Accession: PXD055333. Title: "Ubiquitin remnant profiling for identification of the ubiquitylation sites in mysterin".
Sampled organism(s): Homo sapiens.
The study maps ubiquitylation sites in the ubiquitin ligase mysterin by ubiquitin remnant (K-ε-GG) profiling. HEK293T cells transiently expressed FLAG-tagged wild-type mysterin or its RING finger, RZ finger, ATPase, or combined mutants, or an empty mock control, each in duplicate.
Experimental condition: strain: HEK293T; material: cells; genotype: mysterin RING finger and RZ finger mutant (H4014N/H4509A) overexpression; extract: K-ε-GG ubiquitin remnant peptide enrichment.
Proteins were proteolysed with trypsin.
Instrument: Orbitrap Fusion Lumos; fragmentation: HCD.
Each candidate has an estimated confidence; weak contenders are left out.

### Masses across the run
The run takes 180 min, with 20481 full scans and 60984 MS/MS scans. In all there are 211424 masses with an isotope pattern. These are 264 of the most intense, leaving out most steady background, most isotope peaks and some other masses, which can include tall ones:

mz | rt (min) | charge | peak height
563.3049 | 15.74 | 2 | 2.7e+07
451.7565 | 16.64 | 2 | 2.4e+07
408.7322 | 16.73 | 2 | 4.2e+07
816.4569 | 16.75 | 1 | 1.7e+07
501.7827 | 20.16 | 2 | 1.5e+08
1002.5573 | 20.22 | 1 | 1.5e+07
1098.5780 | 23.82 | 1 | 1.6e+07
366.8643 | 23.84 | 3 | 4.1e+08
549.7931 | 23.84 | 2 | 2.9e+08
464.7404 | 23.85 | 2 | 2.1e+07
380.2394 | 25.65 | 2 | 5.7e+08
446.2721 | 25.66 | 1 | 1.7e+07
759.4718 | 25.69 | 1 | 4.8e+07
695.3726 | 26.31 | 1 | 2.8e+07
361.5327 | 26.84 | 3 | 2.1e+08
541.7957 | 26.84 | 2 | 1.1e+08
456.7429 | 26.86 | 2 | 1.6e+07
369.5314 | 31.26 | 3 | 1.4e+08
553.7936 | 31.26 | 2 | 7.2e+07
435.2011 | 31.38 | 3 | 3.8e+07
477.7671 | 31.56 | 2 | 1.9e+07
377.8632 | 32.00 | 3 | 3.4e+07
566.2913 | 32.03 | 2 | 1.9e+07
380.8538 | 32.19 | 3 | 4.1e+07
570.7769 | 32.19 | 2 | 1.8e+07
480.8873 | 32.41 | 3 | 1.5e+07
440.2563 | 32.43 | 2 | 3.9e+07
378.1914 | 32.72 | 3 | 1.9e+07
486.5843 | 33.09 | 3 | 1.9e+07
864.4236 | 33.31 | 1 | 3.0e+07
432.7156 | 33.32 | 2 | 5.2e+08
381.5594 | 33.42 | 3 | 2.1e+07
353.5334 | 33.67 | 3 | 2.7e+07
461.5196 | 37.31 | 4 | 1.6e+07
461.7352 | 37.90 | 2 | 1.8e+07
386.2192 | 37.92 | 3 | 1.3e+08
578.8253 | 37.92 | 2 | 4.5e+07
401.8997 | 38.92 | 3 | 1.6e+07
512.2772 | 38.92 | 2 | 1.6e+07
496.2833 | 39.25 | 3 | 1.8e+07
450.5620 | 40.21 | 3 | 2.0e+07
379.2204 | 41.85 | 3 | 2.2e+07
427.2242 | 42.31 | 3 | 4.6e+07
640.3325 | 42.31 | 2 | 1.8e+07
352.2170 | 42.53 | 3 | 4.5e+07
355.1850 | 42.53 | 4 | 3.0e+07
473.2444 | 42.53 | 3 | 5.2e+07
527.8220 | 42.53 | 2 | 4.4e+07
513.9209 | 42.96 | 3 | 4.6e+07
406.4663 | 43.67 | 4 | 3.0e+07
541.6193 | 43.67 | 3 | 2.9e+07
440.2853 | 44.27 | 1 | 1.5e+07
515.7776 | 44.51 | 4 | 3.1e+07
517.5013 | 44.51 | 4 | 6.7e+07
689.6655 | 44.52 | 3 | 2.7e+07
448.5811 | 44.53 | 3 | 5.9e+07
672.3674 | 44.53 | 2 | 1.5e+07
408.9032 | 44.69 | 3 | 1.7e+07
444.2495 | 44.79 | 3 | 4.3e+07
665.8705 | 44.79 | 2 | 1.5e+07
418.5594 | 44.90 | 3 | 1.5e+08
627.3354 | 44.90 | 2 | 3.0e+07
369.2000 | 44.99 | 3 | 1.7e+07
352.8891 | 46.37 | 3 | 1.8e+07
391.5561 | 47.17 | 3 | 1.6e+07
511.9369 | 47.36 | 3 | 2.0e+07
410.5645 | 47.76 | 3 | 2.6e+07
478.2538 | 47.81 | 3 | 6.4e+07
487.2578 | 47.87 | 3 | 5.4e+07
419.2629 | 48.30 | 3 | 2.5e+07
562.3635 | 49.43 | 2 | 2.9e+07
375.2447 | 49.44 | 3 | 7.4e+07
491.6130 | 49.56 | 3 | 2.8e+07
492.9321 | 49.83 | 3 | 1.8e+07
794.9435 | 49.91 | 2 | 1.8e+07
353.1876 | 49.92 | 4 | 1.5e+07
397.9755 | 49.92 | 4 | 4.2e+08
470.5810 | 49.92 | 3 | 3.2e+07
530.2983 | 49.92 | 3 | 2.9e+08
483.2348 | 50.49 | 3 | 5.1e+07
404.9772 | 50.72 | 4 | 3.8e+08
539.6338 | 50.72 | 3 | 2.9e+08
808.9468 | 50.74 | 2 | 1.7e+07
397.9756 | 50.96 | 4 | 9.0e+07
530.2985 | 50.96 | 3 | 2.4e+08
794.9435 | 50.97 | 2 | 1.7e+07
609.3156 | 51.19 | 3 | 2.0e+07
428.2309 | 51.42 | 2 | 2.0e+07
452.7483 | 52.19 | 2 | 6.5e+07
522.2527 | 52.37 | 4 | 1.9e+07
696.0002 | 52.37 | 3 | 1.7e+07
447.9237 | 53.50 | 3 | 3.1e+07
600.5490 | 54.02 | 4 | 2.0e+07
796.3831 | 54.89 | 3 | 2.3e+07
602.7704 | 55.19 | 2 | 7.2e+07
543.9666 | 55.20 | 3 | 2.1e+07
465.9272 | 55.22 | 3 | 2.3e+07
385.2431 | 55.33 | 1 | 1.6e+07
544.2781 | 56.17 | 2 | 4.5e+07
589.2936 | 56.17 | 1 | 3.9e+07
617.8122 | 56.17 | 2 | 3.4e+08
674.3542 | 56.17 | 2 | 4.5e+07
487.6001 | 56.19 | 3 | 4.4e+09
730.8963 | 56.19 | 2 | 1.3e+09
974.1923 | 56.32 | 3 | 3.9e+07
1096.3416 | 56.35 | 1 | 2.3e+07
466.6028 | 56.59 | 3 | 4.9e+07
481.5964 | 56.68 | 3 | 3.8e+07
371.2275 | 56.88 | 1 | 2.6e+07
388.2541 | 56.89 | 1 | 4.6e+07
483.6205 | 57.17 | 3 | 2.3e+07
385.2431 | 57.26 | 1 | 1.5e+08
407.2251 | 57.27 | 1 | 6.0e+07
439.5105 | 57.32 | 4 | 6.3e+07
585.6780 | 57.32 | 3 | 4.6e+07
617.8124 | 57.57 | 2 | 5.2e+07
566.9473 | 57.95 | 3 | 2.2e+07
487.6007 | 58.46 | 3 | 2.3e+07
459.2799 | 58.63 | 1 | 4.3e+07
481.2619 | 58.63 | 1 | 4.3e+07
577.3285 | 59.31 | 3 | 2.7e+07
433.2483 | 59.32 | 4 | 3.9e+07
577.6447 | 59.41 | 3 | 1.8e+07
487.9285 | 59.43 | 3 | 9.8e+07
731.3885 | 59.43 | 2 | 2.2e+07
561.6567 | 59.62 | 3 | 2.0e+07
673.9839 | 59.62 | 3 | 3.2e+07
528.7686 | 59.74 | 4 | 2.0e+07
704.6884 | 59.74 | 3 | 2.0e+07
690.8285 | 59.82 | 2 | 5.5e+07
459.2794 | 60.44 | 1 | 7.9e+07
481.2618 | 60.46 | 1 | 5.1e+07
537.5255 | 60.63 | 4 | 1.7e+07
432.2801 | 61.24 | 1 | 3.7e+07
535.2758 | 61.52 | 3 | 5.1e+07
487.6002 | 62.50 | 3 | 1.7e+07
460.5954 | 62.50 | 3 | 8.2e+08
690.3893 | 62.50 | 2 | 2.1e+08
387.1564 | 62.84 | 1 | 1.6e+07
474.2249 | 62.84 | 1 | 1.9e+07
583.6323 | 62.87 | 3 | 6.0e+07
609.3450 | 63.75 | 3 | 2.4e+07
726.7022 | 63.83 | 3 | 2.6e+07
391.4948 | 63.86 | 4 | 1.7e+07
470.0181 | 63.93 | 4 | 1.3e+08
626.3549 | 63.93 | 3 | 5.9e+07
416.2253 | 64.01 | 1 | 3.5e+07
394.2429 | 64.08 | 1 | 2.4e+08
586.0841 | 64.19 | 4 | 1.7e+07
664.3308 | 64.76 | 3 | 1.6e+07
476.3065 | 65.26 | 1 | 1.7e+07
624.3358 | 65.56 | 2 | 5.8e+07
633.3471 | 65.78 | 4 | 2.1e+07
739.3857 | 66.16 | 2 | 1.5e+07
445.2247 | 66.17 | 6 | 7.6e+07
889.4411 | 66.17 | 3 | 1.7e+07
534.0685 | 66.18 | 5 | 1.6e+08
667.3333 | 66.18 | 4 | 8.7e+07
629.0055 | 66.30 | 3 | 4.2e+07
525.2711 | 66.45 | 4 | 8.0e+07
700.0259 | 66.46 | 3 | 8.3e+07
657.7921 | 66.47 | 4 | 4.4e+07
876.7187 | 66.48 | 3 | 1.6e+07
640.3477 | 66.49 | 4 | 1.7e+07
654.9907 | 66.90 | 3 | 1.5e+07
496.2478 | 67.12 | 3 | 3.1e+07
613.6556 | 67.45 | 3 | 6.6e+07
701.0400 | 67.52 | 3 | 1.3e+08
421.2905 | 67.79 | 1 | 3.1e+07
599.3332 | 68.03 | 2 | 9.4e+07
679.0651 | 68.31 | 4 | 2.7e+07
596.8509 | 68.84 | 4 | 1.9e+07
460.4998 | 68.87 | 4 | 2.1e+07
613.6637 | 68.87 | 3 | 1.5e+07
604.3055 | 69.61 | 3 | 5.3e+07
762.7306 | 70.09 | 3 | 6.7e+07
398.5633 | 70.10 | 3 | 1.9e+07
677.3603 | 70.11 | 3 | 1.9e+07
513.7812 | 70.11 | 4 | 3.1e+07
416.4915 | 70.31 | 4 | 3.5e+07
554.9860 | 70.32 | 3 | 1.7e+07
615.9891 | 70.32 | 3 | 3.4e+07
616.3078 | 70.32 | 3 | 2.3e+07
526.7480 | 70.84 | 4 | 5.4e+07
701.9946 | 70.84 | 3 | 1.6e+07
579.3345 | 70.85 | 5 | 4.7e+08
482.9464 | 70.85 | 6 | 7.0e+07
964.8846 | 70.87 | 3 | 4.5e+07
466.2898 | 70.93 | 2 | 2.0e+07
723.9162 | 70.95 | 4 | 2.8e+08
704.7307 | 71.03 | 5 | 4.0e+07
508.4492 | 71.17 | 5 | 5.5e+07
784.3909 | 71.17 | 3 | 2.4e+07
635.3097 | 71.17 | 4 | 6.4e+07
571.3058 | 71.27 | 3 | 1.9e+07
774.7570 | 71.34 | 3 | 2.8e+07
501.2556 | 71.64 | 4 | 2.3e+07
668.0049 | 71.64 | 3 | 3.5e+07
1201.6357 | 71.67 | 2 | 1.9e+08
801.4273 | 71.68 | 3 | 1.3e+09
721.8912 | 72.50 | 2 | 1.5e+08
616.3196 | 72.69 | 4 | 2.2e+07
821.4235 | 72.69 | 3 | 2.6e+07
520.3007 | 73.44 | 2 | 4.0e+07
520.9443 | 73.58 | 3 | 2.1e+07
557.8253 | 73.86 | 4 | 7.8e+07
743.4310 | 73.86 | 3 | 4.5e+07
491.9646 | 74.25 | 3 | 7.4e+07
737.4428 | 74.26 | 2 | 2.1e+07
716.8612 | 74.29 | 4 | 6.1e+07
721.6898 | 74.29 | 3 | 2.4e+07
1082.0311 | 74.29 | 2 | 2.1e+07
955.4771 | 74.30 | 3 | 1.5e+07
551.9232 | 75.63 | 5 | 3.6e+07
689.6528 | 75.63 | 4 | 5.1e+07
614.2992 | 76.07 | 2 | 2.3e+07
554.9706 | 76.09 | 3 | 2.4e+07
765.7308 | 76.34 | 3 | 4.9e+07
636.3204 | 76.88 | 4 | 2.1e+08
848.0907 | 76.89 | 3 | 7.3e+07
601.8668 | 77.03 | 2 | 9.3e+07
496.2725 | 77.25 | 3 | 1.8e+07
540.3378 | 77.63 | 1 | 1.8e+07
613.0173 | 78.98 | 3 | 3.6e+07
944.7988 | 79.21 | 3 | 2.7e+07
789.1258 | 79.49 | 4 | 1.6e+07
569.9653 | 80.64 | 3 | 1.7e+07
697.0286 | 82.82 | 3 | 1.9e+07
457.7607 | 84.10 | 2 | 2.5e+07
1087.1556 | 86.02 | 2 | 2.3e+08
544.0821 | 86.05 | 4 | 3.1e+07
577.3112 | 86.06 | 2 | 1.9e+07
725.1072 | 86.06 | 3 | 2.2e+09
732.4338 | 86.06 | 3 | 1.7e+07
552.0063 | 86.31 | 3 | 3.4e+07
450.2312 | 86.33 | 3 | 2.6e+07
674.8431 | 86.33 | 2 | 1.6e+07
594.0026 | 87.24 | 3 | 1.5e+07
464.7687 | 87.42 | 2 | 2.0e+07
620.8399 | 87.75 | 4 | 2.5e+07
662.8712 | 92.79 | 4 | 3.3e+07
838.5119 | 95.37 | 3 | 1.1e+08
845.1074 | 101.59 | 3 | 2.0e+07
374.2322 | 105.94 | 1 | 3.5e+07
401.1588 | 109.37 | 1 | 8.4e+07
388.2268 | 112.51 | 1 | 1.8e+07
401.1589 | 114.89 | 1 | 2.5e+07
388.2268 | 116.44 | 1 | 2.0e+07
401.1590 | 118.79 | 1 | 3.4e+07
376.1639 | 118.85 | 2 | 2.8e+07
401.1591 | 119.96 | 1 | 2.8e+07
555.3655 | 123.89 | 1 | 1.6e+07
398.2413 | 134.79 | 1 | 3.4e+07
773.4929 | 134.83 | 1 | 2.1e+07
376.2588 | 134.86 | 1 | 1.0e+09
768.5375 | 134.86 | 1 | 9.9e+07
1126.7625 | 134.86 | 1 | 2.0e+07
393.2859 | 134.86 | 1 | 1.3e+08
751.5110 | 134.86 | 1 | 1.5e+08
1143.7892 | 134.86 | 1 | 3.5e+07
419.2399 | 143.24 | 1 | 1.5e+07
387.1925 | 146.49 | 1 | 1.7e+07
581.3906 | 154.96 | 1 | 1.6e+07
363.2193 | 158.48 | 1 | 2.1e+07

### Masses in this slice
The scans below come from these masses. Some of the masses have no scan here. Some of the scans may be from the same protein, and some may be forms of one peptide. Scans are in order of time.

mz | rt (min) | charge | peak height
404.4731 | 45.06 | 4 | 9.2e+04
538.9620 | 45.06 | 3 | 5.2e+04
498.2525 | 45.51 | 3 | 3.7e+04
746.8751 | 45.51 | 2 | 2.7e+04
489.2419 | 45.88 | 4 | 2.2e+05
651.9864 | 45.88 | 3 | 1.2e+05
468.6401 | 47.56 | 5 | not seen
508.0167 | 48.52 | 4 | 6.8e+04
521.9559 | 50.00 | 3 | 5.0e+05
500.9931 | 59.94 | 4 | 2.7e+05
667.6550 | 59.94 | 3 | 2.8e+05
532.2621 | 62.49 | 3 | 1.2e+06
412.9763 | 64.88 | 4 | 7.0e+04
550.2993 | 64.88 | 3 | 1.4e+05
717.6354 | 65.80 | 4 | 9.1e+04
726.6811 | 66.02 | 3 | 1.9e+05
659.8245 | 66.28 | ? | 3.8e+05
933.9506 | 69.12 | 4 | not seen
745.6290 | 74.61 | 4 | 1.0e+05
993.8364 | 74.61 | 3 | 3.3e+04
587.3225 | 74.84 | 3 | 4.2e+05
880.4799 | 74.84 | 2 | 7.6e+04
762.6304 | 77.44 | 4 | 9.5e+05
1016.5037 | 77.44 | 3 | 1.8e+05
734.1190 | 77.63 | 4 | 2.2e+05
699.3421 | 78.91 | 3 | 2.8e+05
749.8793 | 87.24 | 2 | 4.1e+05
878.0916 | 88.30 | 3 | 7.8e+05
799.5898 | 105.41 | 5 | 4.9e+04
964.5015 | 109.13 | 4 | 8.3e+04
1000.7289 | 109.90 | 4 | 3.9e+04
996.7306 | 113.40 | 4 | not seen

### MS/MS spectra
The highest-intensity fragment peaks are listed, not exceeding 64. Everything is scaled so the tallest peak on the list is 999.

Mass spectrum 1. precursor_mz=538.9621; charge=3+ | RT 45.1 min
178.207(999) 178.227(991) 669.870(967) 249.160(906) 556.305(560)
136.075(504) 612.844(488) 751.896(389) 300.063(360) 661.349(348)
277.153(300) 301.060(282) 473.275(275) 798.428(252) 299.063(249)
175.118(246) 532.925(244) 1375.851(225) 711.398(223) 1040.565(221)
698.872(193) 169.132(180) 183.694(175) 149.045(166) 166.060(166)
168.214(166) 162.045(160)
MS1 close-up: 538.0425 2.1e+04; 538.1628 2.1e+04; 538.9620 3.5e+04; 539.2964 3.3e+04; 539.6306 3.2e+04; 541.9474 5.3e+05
Annotated peaks: 175.118 y1; 473.275 y4; 711.398 y6; 798.428 y7; 1040.565 y8; 556.305 y9++; 612.844 y10++; 669.870 y11++; 277.153 b2; 661.349 y11-NH3++; 249.160 a2; 136.075 Y immonium
Ranked matches: {"LYNLAK[GG]STHGQLR": "confident, 99%"}
Source protein: Deubiquitinating protein VCPIP1 (VCPIP1, Q96JH7)

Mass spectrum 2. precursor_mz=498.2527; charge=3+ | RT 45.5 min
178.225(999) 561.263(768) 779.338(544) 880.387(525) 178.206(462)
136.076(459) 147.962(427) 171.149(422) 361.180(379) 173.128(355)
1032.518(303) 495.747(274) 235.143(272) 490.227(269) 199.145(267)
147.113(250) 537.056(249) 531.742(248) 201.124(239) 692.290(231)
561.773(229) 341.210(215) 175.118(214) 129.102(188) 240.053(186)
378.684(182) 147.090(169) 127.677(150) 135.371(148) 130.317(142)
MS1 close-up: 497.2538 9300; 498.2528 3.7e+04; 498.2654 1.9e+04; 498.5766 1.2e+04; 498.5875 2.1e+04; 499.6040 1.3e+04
Annotated peaks: 175.118 y1; 361.180 y3; 490.227 y4; 561.263 y5; 692.290 y6; 779.338 y7; 880.387 y8; 561.773 y9++; 201.124 b2; 173.128 a2
Ranked matches: {"ISGLK[GG]TSMAEGER": "confident, 99%"}
Source protein: DNA-directed RNA polymerases I and III subunit RPAC2 (POLR1D, P0DPB6)

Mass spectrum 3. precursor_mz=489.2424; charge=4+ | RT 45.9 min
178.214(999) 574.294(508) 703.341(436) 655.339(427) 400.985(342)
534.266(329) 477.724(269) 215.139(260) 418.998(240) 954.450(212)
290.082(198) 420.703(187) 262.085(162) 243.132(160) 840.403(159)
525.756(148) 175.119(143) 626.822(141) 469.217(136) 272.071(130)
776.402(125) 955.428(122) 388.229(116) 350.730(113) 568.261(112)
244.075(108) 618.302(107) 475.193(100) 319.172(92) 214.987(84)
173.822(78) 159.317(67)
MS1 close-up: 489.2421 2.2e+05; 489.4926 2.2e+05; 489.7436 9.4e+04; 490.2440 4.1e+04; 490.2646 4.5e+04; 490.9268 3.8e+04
Annotated peaks: 175.119 y1; 388.229 y3; 574.294 y5; 703.341 y6; 840.403 y7; 420.703 y7++; 954.450 y8; 477.724 y8++; 534.266 y9++; 655.339 y10++; 776.402 y12++; 243.132 b2; 469.217 y8-NH3++; 525.756 y9-NH3++; 215.139 a2; 262.085 int(EC[Carbamidomethyl]-CO); 272.071 int(EC[Carbamidomethyl]-H2O); 290.082 int(EC[Carbamidomethyl])
Ranked matches: {"IEC[Carbamidomethyl]EIK[GG]INHEGEVNR": "confident, 99%"}
Source protein: Histone-binding protein RBBP7 (RBBP7, Q16576)

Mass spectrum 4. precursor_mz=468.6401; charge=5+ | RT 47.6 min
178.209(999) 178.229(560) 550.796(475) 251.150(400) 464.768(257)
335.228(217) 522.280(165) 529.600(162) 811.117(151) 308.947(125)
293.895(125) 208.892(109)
Annotated peaks: 335.228 y5++; 464.768 y8++; 522.280 y9++; 550.796 y10++; 251.150 b2
Ranked matches: {"LHLAK[GG]VGDC[Carbamidomethyl]MGDSGDKPLRR": "fairly confident, 90%"}
Source protein: Sodium-dependent phosphate transporter 1 (SLC20A1, Q8WUM9)

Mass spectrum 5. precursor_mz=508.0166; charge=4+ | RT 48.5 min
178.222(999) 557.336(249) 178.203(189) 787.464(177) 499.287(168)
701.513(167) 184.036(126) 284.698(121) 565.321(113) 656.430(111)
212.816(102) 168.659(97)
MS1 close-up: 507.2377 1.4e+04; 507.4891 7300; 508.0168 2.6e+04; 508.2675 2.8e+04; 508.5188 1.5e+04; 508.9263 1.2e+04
Annotated peaks: 787.464 y6; 557.336 y9++
Ranked matches: {"SAEEEAADLPTKPTK[GG]ISK": "tentative, 50%", "SAEEEAADLPTKPTKISK[GG]": "doubtful, 5%"}
These differ only in where the modification sits.
Source protein: PEST proteolytic signal-containing nuclear protein (PCNP, Q8WW12), if the peptide is right

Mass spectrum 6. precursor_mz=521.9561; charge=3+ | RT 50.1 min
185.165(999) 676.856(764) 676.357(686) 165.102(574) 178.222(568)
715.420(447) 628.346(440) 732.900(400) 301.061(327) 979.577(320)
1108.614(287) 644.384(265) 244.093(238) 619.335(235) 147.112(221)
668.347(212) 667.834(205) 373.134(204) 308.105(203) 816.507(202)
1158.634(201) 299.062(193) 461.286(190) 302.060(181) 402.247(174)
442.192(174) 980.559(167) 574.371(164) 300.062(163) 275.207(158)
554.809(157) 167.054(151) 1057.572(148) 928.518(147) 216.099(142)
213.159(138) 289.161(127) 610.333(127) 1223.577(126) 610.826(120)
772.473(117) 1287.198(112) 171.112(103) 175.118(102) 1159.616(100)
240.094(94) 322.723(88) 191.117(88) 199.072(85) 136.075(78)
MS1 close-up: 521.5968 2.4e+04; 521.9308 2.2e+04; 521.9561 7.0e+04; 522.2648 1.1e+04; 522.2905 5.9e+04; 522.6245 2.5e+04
Annotated peaks: 147.112 y1; 275.207 y2; 461.286 y3; 574.371 y4; 816.507 y5; 979.577 y6; 1108.614 y7; 554.809 y7++; 619.335 y8++; 676.357 y9++; 732.900 y10++; 213.159 b2; 610.333 y8-H2O++; 610.826 y8-NH3++; 667.834 y9-NH3++; 185.165 a2; 373.134 int(NEE); 136.075 Y immonium; 676.856 y9++ M+1
Ranked matches: {"VINEEYK[GG]IWKK": "confident, 99%"}
Source protein: Histone-binding protein RBBP7 (RBBP7, Q16576) (or a close relative)

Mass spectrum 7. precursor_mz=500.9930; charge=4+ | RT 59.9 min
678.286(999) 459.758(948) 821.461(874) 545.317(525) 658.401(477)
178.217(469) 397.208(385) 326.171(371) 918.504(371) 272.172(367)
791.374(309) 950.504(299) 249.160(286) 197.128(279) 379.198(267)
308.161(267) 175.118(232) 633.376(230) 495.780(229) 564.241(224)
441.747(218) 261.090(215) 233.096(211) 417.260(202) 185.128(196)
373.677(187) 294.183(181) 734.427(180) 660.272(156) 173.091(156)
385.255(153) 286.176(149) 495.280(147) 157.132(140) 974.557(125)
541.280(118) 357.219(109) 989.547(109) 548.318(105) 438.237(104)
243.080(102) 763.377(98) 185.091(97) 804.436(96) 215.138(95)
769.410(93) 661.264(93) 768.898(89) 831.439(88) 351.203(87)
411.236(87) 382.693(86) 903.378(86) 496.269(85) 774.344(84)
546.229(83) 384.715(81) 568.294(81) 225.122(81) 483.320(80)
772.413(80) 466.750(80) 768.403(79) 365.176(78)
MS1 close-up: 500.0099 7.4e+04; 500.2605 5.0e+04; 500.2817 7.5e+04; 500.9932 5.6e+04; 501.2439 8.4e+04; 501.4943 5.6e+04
Annotated peaks: 175.118 y1; 417.260 y2; 545.317 y3; 658.401 y4; 821.461 y5; 411.236 y5++; 950.504 y6; 541.280 y7++; 564.241 b4; 678.286 b5; 791.374 b6; 804.436 y5-NH3; 466.750 y6-H2O++; 546.229 b4-H2O; 660.272 b5-H2O; 661.264 b5-NH3; 774.344 b6-NH3; 903.378 b7-NH3; 763.377 a6
Ranked matches: {"ERYDNLEMEYLQK[GG]R": "confident, 99%"}
Source protein: Nuclear pore complex protein Nup133 (NUP133, Q8WUM0)

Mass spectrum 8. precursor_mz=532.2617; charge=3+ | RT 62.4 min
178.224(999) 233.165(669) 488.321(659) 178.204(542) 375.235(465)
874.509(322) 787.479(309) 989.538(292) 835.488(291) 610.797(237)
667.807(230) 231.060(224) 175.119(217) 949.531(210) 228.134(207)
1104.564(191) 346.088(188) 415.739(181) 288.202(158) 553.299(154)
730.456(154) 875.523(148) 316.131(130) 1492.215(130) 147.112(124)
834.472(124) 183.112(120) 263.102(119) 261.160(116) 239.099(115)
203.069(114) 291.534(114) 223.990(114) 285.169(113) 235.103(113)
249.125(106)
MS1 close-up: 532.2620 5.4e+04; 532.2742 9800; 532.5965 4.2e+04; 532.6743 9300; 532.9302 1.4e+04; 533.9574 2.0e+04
Annotated peaks: 175.119 y1; 288.202 y2; 375.235 y3; 488.321 y4; 730.456 y5; 787.479 y6; 874.509 y7; 989.538 y8; 1104.564 y9; 667.807 y11++; 261.160 b2; 233.165 a2; 231.060 int(DD); 263.102 int(FD); 346.088 int(DDD)
Ranked matches: {"LFDDDDSGK[GG]ISLR": "confident, 99%"}
Source protein: Centrin-3 (CETN3, O15182)

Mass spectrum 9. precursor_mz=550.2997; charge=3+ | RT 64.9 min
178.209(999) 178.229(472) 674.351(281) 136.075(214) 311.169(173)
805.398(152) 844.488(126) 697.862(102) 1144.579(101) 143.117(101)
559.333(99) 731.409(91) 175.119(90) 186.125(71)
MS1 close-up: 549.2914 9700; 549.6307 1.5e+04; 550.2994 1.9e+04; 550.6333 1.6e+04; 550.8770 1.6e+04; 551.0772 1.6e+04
Annotated peaks: 175.119 y1; 559.333 y4; 674.351 y5; 805.398 y6; 731.409 b6; 844.488 b7; 1144.579 b10-NH3
Ranked matches: {"KVQIFDLMDAK[GG]AR": "fairly confident, 90%"}
Source protein: Serine/threonine-protein kinase Nek7 (NEK7, Q8TDX7)

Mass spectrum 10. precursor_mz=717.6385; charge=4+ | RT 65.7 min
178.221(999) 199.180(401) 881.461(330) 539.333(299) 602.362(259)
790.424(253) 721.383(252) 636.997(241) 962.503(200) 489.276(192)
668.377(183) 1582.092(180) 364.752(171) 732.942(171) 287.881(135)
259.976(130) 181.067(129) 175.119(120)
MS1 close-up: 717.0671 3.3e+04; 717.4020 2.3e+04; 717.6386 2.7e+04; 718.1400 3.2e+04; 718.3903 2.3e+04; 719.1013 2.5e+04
Annotated peaks: 175.119 y1; 489.276 y5; 602.362 y6; 790.424 y8; 721.383 b12++; 199.180 a2
Ranked matches: {"LIPESSGK[GG]IHQHILPQGQGMLSGIGR": "tentative, 60%"}
Source protein: Nuclear pore complex protein Nup133 (NUP133, Q8WUM0), if the peptide is right

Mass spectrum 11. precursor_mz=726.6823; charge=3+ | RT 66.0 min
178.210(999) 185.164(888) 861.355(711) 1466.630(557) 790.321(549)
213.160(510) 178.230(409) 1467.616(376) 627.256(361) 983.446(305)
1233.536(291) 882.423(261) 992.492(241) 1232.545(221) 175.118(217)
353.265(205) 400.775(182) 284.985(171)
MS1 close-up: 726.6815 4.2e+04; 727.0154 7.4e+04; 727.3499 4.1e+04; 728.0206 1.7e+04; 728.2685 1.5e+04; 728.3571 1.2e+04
Annotated peaks: 175.118 y1; 627.256 y4; 790.321 y5; 861.355 y6; 1232.545 y8; 1466.630 y10; 983.446 y15++; 213.160 b2; 185.164 a2
Ranked matches: {"VLANNSLSFEK[GG]AYC[Carbamidomethyl]EYR": "fairly confident, 90%"}
Source protein: Signal recognition particle subunit SRP72 (SRP72, O76094)

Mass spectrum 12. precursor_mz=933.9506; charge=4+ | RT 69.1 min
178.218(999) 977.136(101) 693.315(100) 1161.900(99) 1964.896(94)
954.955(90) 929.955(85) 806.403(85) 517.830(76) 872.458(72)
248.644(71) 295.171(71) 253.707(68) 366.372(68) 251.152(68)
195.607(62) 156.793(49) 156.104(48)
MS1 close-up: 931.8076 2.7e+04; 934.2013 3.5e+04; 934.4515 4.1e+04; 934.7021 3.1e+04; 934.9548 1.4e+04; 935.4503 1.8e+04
Annotated peaks: 693.315 y7; 806.403 y8; 251.152 b2
Ranked matches: {"LHTFESHK[GG]DEIFQVHWSPHNETILASSGTDR": "tentative, 60%"}
Source protein: Histone-binding protein RBBP7 (RBBP7, Q16576), if the peptide is right

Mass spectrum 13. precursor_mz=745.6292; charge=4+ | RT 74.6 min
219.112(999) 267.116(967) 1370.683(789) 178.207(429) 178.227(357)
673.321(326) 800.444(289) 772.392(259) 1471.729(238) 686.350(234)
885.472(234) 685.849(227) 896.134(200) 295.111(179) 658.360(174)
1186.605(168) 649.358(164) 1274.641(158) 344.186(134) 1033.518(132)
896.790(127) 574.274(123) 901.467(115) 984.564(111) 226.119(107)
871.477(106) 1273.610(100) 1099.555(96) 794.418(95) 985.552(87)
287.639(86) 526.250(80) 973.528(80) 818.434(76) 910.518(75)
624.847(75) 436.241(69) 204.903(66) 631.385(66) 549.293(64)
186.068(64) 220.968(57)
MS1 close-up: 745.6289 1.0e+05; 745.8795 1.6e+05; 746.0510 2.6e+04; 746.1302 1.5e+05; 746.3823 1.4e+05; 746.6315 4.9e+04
Annotated peaks: 526.250 y4; 673.321 y5; 772.392 y6; 885.472 y7; 1099.555 y9; 1186.605 y10; 1273.610 y11; 1370.683 y12; 685.849 y12++; 1471.729 y13; 295.111 b2; 267.116 a2; 226.119 int(PQ); 574.274 int(PQNPH); 686.350 y12++ M+1
Ranked matches: {"YMPQNPHIIATK[GG]TPSSDVLVFDYTK": "fairly confident, 90%"}
Source protein: Histone-binding protein RBBP7 (RBBP7, Q16576)

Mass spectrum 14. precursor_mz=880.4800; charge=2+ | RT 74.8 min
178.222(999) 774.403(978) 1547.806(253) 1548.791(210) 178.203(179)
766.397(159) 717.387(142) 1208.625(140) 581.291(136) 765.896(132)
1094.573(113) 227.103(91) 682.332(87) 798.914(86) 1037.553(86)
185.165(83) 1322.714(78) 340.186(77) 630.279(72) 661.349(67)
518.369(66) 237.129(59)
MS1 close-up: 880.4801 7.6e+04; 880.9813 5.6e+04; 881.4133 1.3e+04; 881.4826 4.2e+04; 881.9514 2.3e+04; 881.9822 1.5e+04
Annotated peaks: 581.291 y5; 682.332 y6; 1037.553 y8; 1094.573 y9; 1208.625 y10; 661.349 y11++; 1547.806 y13; 774.403 y13++; 765.896 y13-NH3++; 185.165 a2; 227.103 int(PE); 340.186 int(IPE); 766.397 y13-NH3++ M+1
Ranked matches: {"VIPELNGK[GG]LTGMAFR": "confident, 99%"}
Source protein: Glyceraldehyde-3-phosphate dehydrogenase (GAPDH, P04406)

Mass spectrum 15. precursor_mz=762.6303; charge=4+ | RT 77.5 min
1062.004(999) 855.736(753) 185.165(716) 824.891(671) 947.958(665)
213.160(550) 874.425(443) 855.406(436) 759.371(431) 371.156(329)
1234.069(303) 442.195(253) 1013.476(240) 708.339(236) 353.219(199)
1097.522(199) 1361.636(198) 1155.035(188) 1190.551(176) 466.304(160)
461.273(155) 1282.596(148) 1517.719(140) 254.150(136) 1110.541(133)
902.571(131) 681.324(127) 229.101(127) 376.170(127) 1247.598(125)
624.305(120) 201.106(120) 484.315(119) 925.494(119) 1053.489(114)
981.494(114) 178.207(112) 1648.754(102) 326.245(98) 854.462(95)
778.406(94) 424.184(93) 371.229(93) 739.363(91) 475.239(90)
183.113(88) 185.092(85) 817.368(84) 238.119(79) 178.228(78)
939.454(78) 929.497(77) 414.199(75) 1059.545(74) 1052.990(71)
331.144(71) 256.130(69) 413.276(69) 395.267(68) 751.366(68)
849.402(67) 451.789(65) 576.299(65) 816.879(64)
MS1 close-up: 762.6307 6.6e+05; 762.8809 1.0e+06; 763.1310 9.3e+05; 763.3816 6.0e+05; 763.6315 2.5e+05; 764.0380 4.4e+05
Annotated peaks: 461.273 y4; 576.299 y5; 739.363 y6; 981.494 y7; 1110.541 y8; 1247.598 y9; 624.305 y9++; 1361.636 y10; 681.324 y10++; 1517.719 y12; 759.371 y12++; 1648.754 y13; 824.891 y13++; 874.425 y14++; 947.958 y15++; 1013.476 y16++; 1062.004 y17++; 708.339 y17+++; 1097.522 y18++; 1155.035 y19++; 1190.551 y20++; 1234.069 y21++; 1282.596 y22++; 855.406 y22+++; 213.160 b2; 326.245 b3; 413.276 b4; 484.315 b5; 854.462 b9; 925.494 b10; 939.454 y15-NH3++; 1052.990 y17-H2O++; 1053.489 y17-NH3++; 395.267 b4-H2O; 466.304 b5-H2O; 185.165 a2; 185.092 int(PS); 201.106 int(PM-CO); 229.101 int(PM); 238.119 int(SAP-H2O); 256.130 int(SAP); 371.156 int(PSAD); 376.170 int(PMF); 442.195 int(PSADA); 475.239 int(PMFV); 855.736 y22+++ M+1
Ranked matches: {"VIISAPSADAPMFVMGVNHEK[GG]YDNSLK": "confident, 99%"}
Source protein: Glyceraldehyde-3-phosphate dehydrogenase (GAPDH, P04406)

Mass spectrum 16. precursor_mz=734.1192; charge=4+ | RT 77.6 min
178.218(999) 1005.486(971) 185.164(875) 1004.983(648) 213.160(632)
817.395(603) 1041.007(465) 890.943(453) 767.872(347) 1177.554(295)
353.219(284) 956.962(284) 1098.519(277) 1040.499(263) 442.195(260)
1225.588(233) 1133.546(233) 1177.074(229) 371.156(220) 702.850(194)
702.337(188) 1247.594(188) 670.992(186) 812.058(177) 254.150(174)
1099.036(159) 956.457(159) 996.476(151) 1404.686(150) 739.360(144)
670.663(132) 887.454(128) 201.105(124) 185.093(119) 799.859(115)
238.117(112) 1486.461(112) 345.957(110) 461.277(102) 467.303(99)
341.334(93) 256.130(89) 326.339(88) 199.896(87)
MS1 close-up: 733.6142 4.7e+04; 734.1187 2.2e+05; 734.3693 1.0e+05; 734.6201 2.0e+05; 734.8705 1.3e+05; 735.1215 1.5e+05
Against scan 15, this peptide measures about 114.04 Da lighter. Shared peaks include that scan's b2, y4 and y6. Moved by the same mass, divided by the ion's charge: that scan's y9 to 1133.546, y10 to 1247.594, y12++ to 702.337, y13++ to 767.872, y14++ to 817.395.
Annotated peaks: 461.277 y4; 739.360 y6; 1133.546 y9; 1247.594 y10; 702.337 y12++; 767.872 y13++; 817.395 y14++; 890.943 y15++; 956.457 y16++; 1004.983 y17++; 1040.499 y18++; 1177.074 y21++; 1225.588 y22++; 213.160 b2; 996.476 y17-NH3++; 185.164 a2; 185.093 int(PS); 238.117 int(SAP-H2O); 256.130 int(SAP); 371.156 int(PSAD); 442.195 int(PSADA); 956.962 y16++ M+1; 1005.486 y17++ M+1; 1041.007 y18++ M+1
Ranked matches: {"VIISAPSADAPMFVMGVNHEKYDNSLK": "confident, 99%"}
Source protein: Glyceraldehyde-3-phosphate dehydrogenase (GAPDH, P04406)

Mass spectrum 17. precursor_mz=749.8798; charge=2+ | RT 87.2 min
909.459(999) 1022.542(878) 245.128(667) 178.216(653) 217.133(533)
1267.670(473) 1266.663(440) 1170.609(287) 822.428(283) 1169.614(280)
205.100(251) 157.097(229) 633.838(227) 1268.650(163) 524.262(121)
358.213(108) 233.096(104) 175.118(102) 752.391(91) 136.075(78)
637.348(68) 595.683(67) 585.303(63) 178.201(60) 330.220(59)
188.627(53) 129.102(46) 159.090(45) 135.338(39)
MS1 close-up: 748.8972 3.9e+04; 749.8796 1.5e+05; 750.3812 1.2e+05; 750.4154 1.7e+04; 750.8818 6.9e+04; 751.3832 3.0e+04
Annotated peaks: none
Ranked matches: no confident match

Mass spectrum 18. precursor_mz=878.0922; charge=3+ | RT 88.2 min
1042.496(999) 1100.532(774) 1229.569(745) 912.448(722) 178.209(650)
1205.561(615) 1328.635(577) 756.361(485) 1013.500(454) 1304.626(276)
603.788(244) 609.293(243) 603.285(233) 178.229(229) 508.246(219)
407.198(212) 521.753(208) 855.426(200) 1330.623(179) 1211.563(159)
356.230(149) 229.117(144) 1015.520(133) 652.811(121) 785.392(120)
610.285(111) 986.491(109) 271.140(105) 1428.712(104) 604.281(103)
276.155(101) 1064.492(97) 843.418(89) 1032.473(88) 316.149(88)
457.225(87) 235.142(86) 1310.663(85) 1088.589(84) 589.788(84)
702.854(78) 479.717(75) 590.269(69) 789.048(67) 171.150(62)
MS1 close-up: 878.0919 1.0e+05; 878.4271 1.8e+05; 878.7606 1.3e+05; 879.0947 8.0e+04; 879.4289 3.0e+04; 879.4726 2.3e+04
Annotated peaks: 276.155 y2; 407.198 y3; 508.246 y4; 609.293 y5; 756.361 y6; 855.426 y7; 912.448 y8; 1013.500 y9; 1100.532 y10; 1229.569 y11; 1328.635 y12; 356.230 b2; 785.392 b6; 457.225 b8++; 1042.496 b9; 521.753 b9++; 1205.561 b10; 603.285 b10++; 1304.626 b11; 652.811 b11++; 1211.563 y11-H2O; 229.117 int(VE); 316.149 int(VES); 603.788 b10++ M+1
Ranked matches: {"IK[GG]WGDAGAEYVVESTGVFTTMEK": "confident, 99%"}
Source protein: Glyceraldehyde-3-phosphate dehydrogenase (GAPDH, P04406)

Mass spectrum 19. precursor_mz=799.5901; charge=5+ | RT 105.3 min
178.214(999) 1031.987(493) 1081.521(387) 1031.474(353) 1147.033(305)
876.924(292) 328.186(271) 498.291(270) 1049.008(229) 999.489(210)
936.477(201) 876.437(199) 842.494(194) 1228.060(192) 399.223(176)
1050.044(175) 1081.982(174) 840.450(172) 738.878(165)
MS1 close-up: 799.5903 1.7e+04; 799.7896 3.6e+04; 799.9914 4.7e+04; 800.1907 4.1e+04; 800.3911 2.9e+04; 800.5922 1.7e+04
Annotated peaks: 876.437 y15++; 1031.474 y17++; 1228.060 y20++; 328.186 b3; 498.291 b5; 840.450 b8; 399.223 int(DIVA)
Ranked matches: {"VDIVAINDPFIDLNYMVYM[Oxidation]FQYDSTHGKFHGTVK": "tentative, 55%"}
Source protein: Glyceraldehyde-3-phosphate dehydrogenase (GAPDH, P04406), if the peptide is right

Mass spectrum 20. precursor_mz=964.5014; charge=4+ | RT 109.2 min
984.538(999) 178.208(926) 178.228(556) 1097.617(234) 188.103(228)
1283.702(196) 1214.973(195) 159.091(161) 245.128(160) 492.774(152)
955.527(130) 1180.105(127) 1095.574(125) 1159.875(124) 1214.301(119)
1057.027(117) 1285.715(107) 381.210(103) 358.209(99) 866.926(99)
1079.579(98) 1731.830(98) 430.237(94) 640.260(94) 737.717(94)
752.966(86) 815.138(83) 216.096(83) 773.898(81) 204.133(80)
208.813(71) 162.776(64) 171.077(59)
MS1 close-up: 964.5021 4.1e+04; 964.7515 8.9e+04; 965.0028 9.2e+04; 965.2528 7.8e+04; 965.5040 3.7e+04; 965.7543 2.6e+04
Annotated peaks: 204.133 y2; 430.237 y4; 984.538 y9; 492.774 y9++; 1097.617 y10; 1283.702 y11; 216.096 b2; 1057.027 b18-H2O++; 188.103 a2; 159.091 W immonium
Ranked matches: {"NTPFLYDLVM[Oxidation]THALQWPSLTVQWLPEVTKPEGK": "tentative, 60%"}
Source protein: Histone-binding protein RBBP7 (RBBP7, Q16576), if the peptide is right

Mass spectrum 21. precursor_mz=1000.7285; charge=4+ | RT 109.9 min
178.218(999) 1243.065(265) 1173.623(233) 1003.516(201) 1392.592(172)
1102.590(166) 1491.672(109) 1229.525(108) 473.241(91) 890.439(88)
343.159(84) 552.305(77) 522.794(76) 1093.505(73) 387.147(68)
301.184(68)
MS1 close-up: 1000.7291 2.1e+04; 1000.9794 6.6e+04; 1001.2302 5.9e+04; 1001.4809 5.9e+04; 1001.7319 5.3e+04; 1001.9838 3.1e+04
Annotated peaks: 1229.525 y10; 1392.592 y11; 1491.672 y12; 1243.065 y20++; 890.439 b9; 1003.516 b10; 1102.590 b11; 1173.623 b12; 343.159 int(IND); 473.241 int(DPFI)
Ranked matches: {"AAFNSGKVDIVAINDPFIDLNYMVYM[Oxidation]FQYDSTHGK": "tentative, 60%"}
Source protein: Glyceraldehyde-3-phosphate dehydrogenase (GAPDH, P04406), if the peptide is right

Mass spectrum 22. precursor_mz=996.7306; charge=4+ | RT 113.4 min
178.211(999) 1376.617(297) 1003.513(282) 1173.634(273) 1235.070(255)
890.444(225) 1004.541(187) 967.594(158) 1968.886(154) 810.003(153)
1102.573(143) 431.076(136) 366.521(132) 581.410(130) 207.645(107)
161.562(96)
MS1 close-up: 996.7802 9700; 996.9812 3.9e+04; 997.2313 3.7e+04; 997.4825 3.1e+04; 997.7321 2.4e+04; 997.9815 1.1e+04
Annotated peaks: 1376.617 y11; 1235.070 y20++; 890.444 b9; 1003.513 b10; 1102.573 b11; 1173.634 b12
Ranked matches: {"AAFNSGKVDIVAINDPFIDLNYMVYMFQYDSTHGK": "tentative, 60%"}
Source protein: Glyceraldehyde-3-phosphate dehydrogenase (GAPDH, P04406), if the peptide is right

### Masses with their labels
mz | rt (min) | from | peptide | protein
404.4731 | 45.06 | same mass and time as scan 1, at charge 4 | LYNLAK[GG]STHGQLR | VCPIP1
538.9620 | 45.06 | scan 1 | LYNLAK[GG]STHGQLR | VCPIP1
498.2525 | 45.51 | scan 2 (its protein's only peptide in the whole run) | ISGLK[GG]TSMAEGER | POLR1D (rests on one peptide)
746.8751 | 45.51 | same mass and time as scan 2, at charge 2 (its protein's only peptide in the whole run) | ISGLK[GG]TSMAEGER | POLR1D (rests on one peptide)
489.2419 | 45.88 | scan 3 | IEC[Carbamidomethyl]EIK[GG]INHEGEVNR | RBBP7
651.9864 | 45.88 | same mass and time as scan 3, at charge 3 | IEC[Carbamidomethyl]EIK[GG]INHEGEVNR | RBBP7
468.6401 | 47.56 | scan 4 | LHLAK[GG]VGDC[Carbamidomethyl]MGDSGDKPLRR | SLC20A1
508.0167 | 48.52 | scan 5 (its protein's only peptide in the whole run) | SAEEEAADLPTKPTK[GG]ISK (uncertain) | PCNP, if the peptide is right (rests on one peptide)
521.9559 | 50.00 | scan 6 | VINEEYK[GG]IWKK | RBBP7 (or a close relative)
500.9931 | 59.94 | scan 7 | ERYDNLEMEYLQK[GG]R | NUP133
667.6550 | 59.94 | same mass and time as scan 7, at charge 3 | ERYDNLEMEYLQK[GG]R | NUP133
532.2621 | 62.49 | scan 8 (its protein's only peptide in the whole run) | LFDDDDSGK[GG]ISLR | CETN3 (rests on one peptide)
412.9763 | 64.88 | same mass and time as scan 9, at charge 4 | KVQIFDLMDAK[GG]AR | NEK7
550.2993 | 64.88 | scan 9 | KVQIFDLMDAK[GG]AR | NEK7
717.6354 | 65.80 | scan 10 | LIPESSGK[GG]IHQHILPQGQGMLSGIGR (uncertain) | NUP133, if the peptide is right
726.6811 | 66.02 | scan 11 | VLANNSLSFEK[GG]AYC[Carbamidomethyl]EYR | SRP72
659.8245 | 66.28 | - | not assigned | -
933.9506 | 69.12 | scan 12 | LHTFESHK[GG]DEIFQVHWSPHNETILASSGTDR (uncertain) | RBBP7, if the peptide is right
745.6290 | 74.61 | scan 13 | YMPQNPHIIATK[GG]TPSSDVLVFDYTK | RBBP7
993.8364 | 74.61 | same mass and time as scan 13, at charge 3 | YMPQNPHIIATK[GG]TPSSDVLVFDYTK | RBBP7
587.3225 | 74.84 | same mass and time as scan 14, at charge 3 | VIPELNGK[GG]LTGMAFR | GAPDH
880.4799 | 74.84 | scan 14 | VIPELNGK[GG]LTGMAFR | GAPDH
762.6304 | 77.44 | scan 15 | VIISAPSADAPMFVMGVNHEK[GG]YDNSLK | GAPDH
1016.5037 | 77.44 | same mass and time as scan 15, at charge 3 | VIISAPSADAPMFVMGVNHEK[GG]YDNSLK | GAPDH
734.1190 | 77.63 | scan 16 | VIISAPSADAPMFVMGVNHEKYDNSLK | GAPDH
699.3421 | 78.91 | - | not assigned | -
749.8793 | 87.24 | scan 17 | not assigned | -
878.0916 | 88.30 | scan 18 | IK[GG]WGDAGAEYVVESTGVFTTMEK | GAPDH
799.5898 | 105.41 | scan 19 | VDIVAINDPFIDLNYMVYM[Oxidation]FQYDSTHGKFHGTVK (uncertain) | GAPDH, if the peptide is right
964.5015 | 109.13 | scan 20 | NTPFLYDLVM[Oxidation]THALQWPSLTVQWLPEVTKPEGK (uncertain) | RBBP7, if the peptide is right
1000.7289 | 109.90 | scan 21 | AAFNSGKVDIVAINDPFIDLNYMVYM[Oxidation]FQYDSTHGK (uncertain) | GAPDH, if the peptide is right
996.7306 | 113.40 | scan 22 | AAFNSGKVDIVAINDPFIDLNYMVYMFQYDSTHGK (uncertain) | GAPDH, if the peptide is right

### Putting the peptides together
- Scans 3, 6 and 13: 3 peptides of Histone-binding protein RBBP7 (RBBP7, Q16576). These scans cover residues 15-25, 114-128 and 131-155 of its 425 residues. 1 of the peptides could also come from a close relative. Scans 12 and 20 may belong here too.
- Scans 14, 15, 16 and 18: 3 peptides of Glyceraldehyde-3-phosphate dehydrogenase (GAPDH, P04406). These scans cover residues 85-107, 119-145 and 220-234 of its 335 residues. Scans 19, 21 and 22 may belong here too.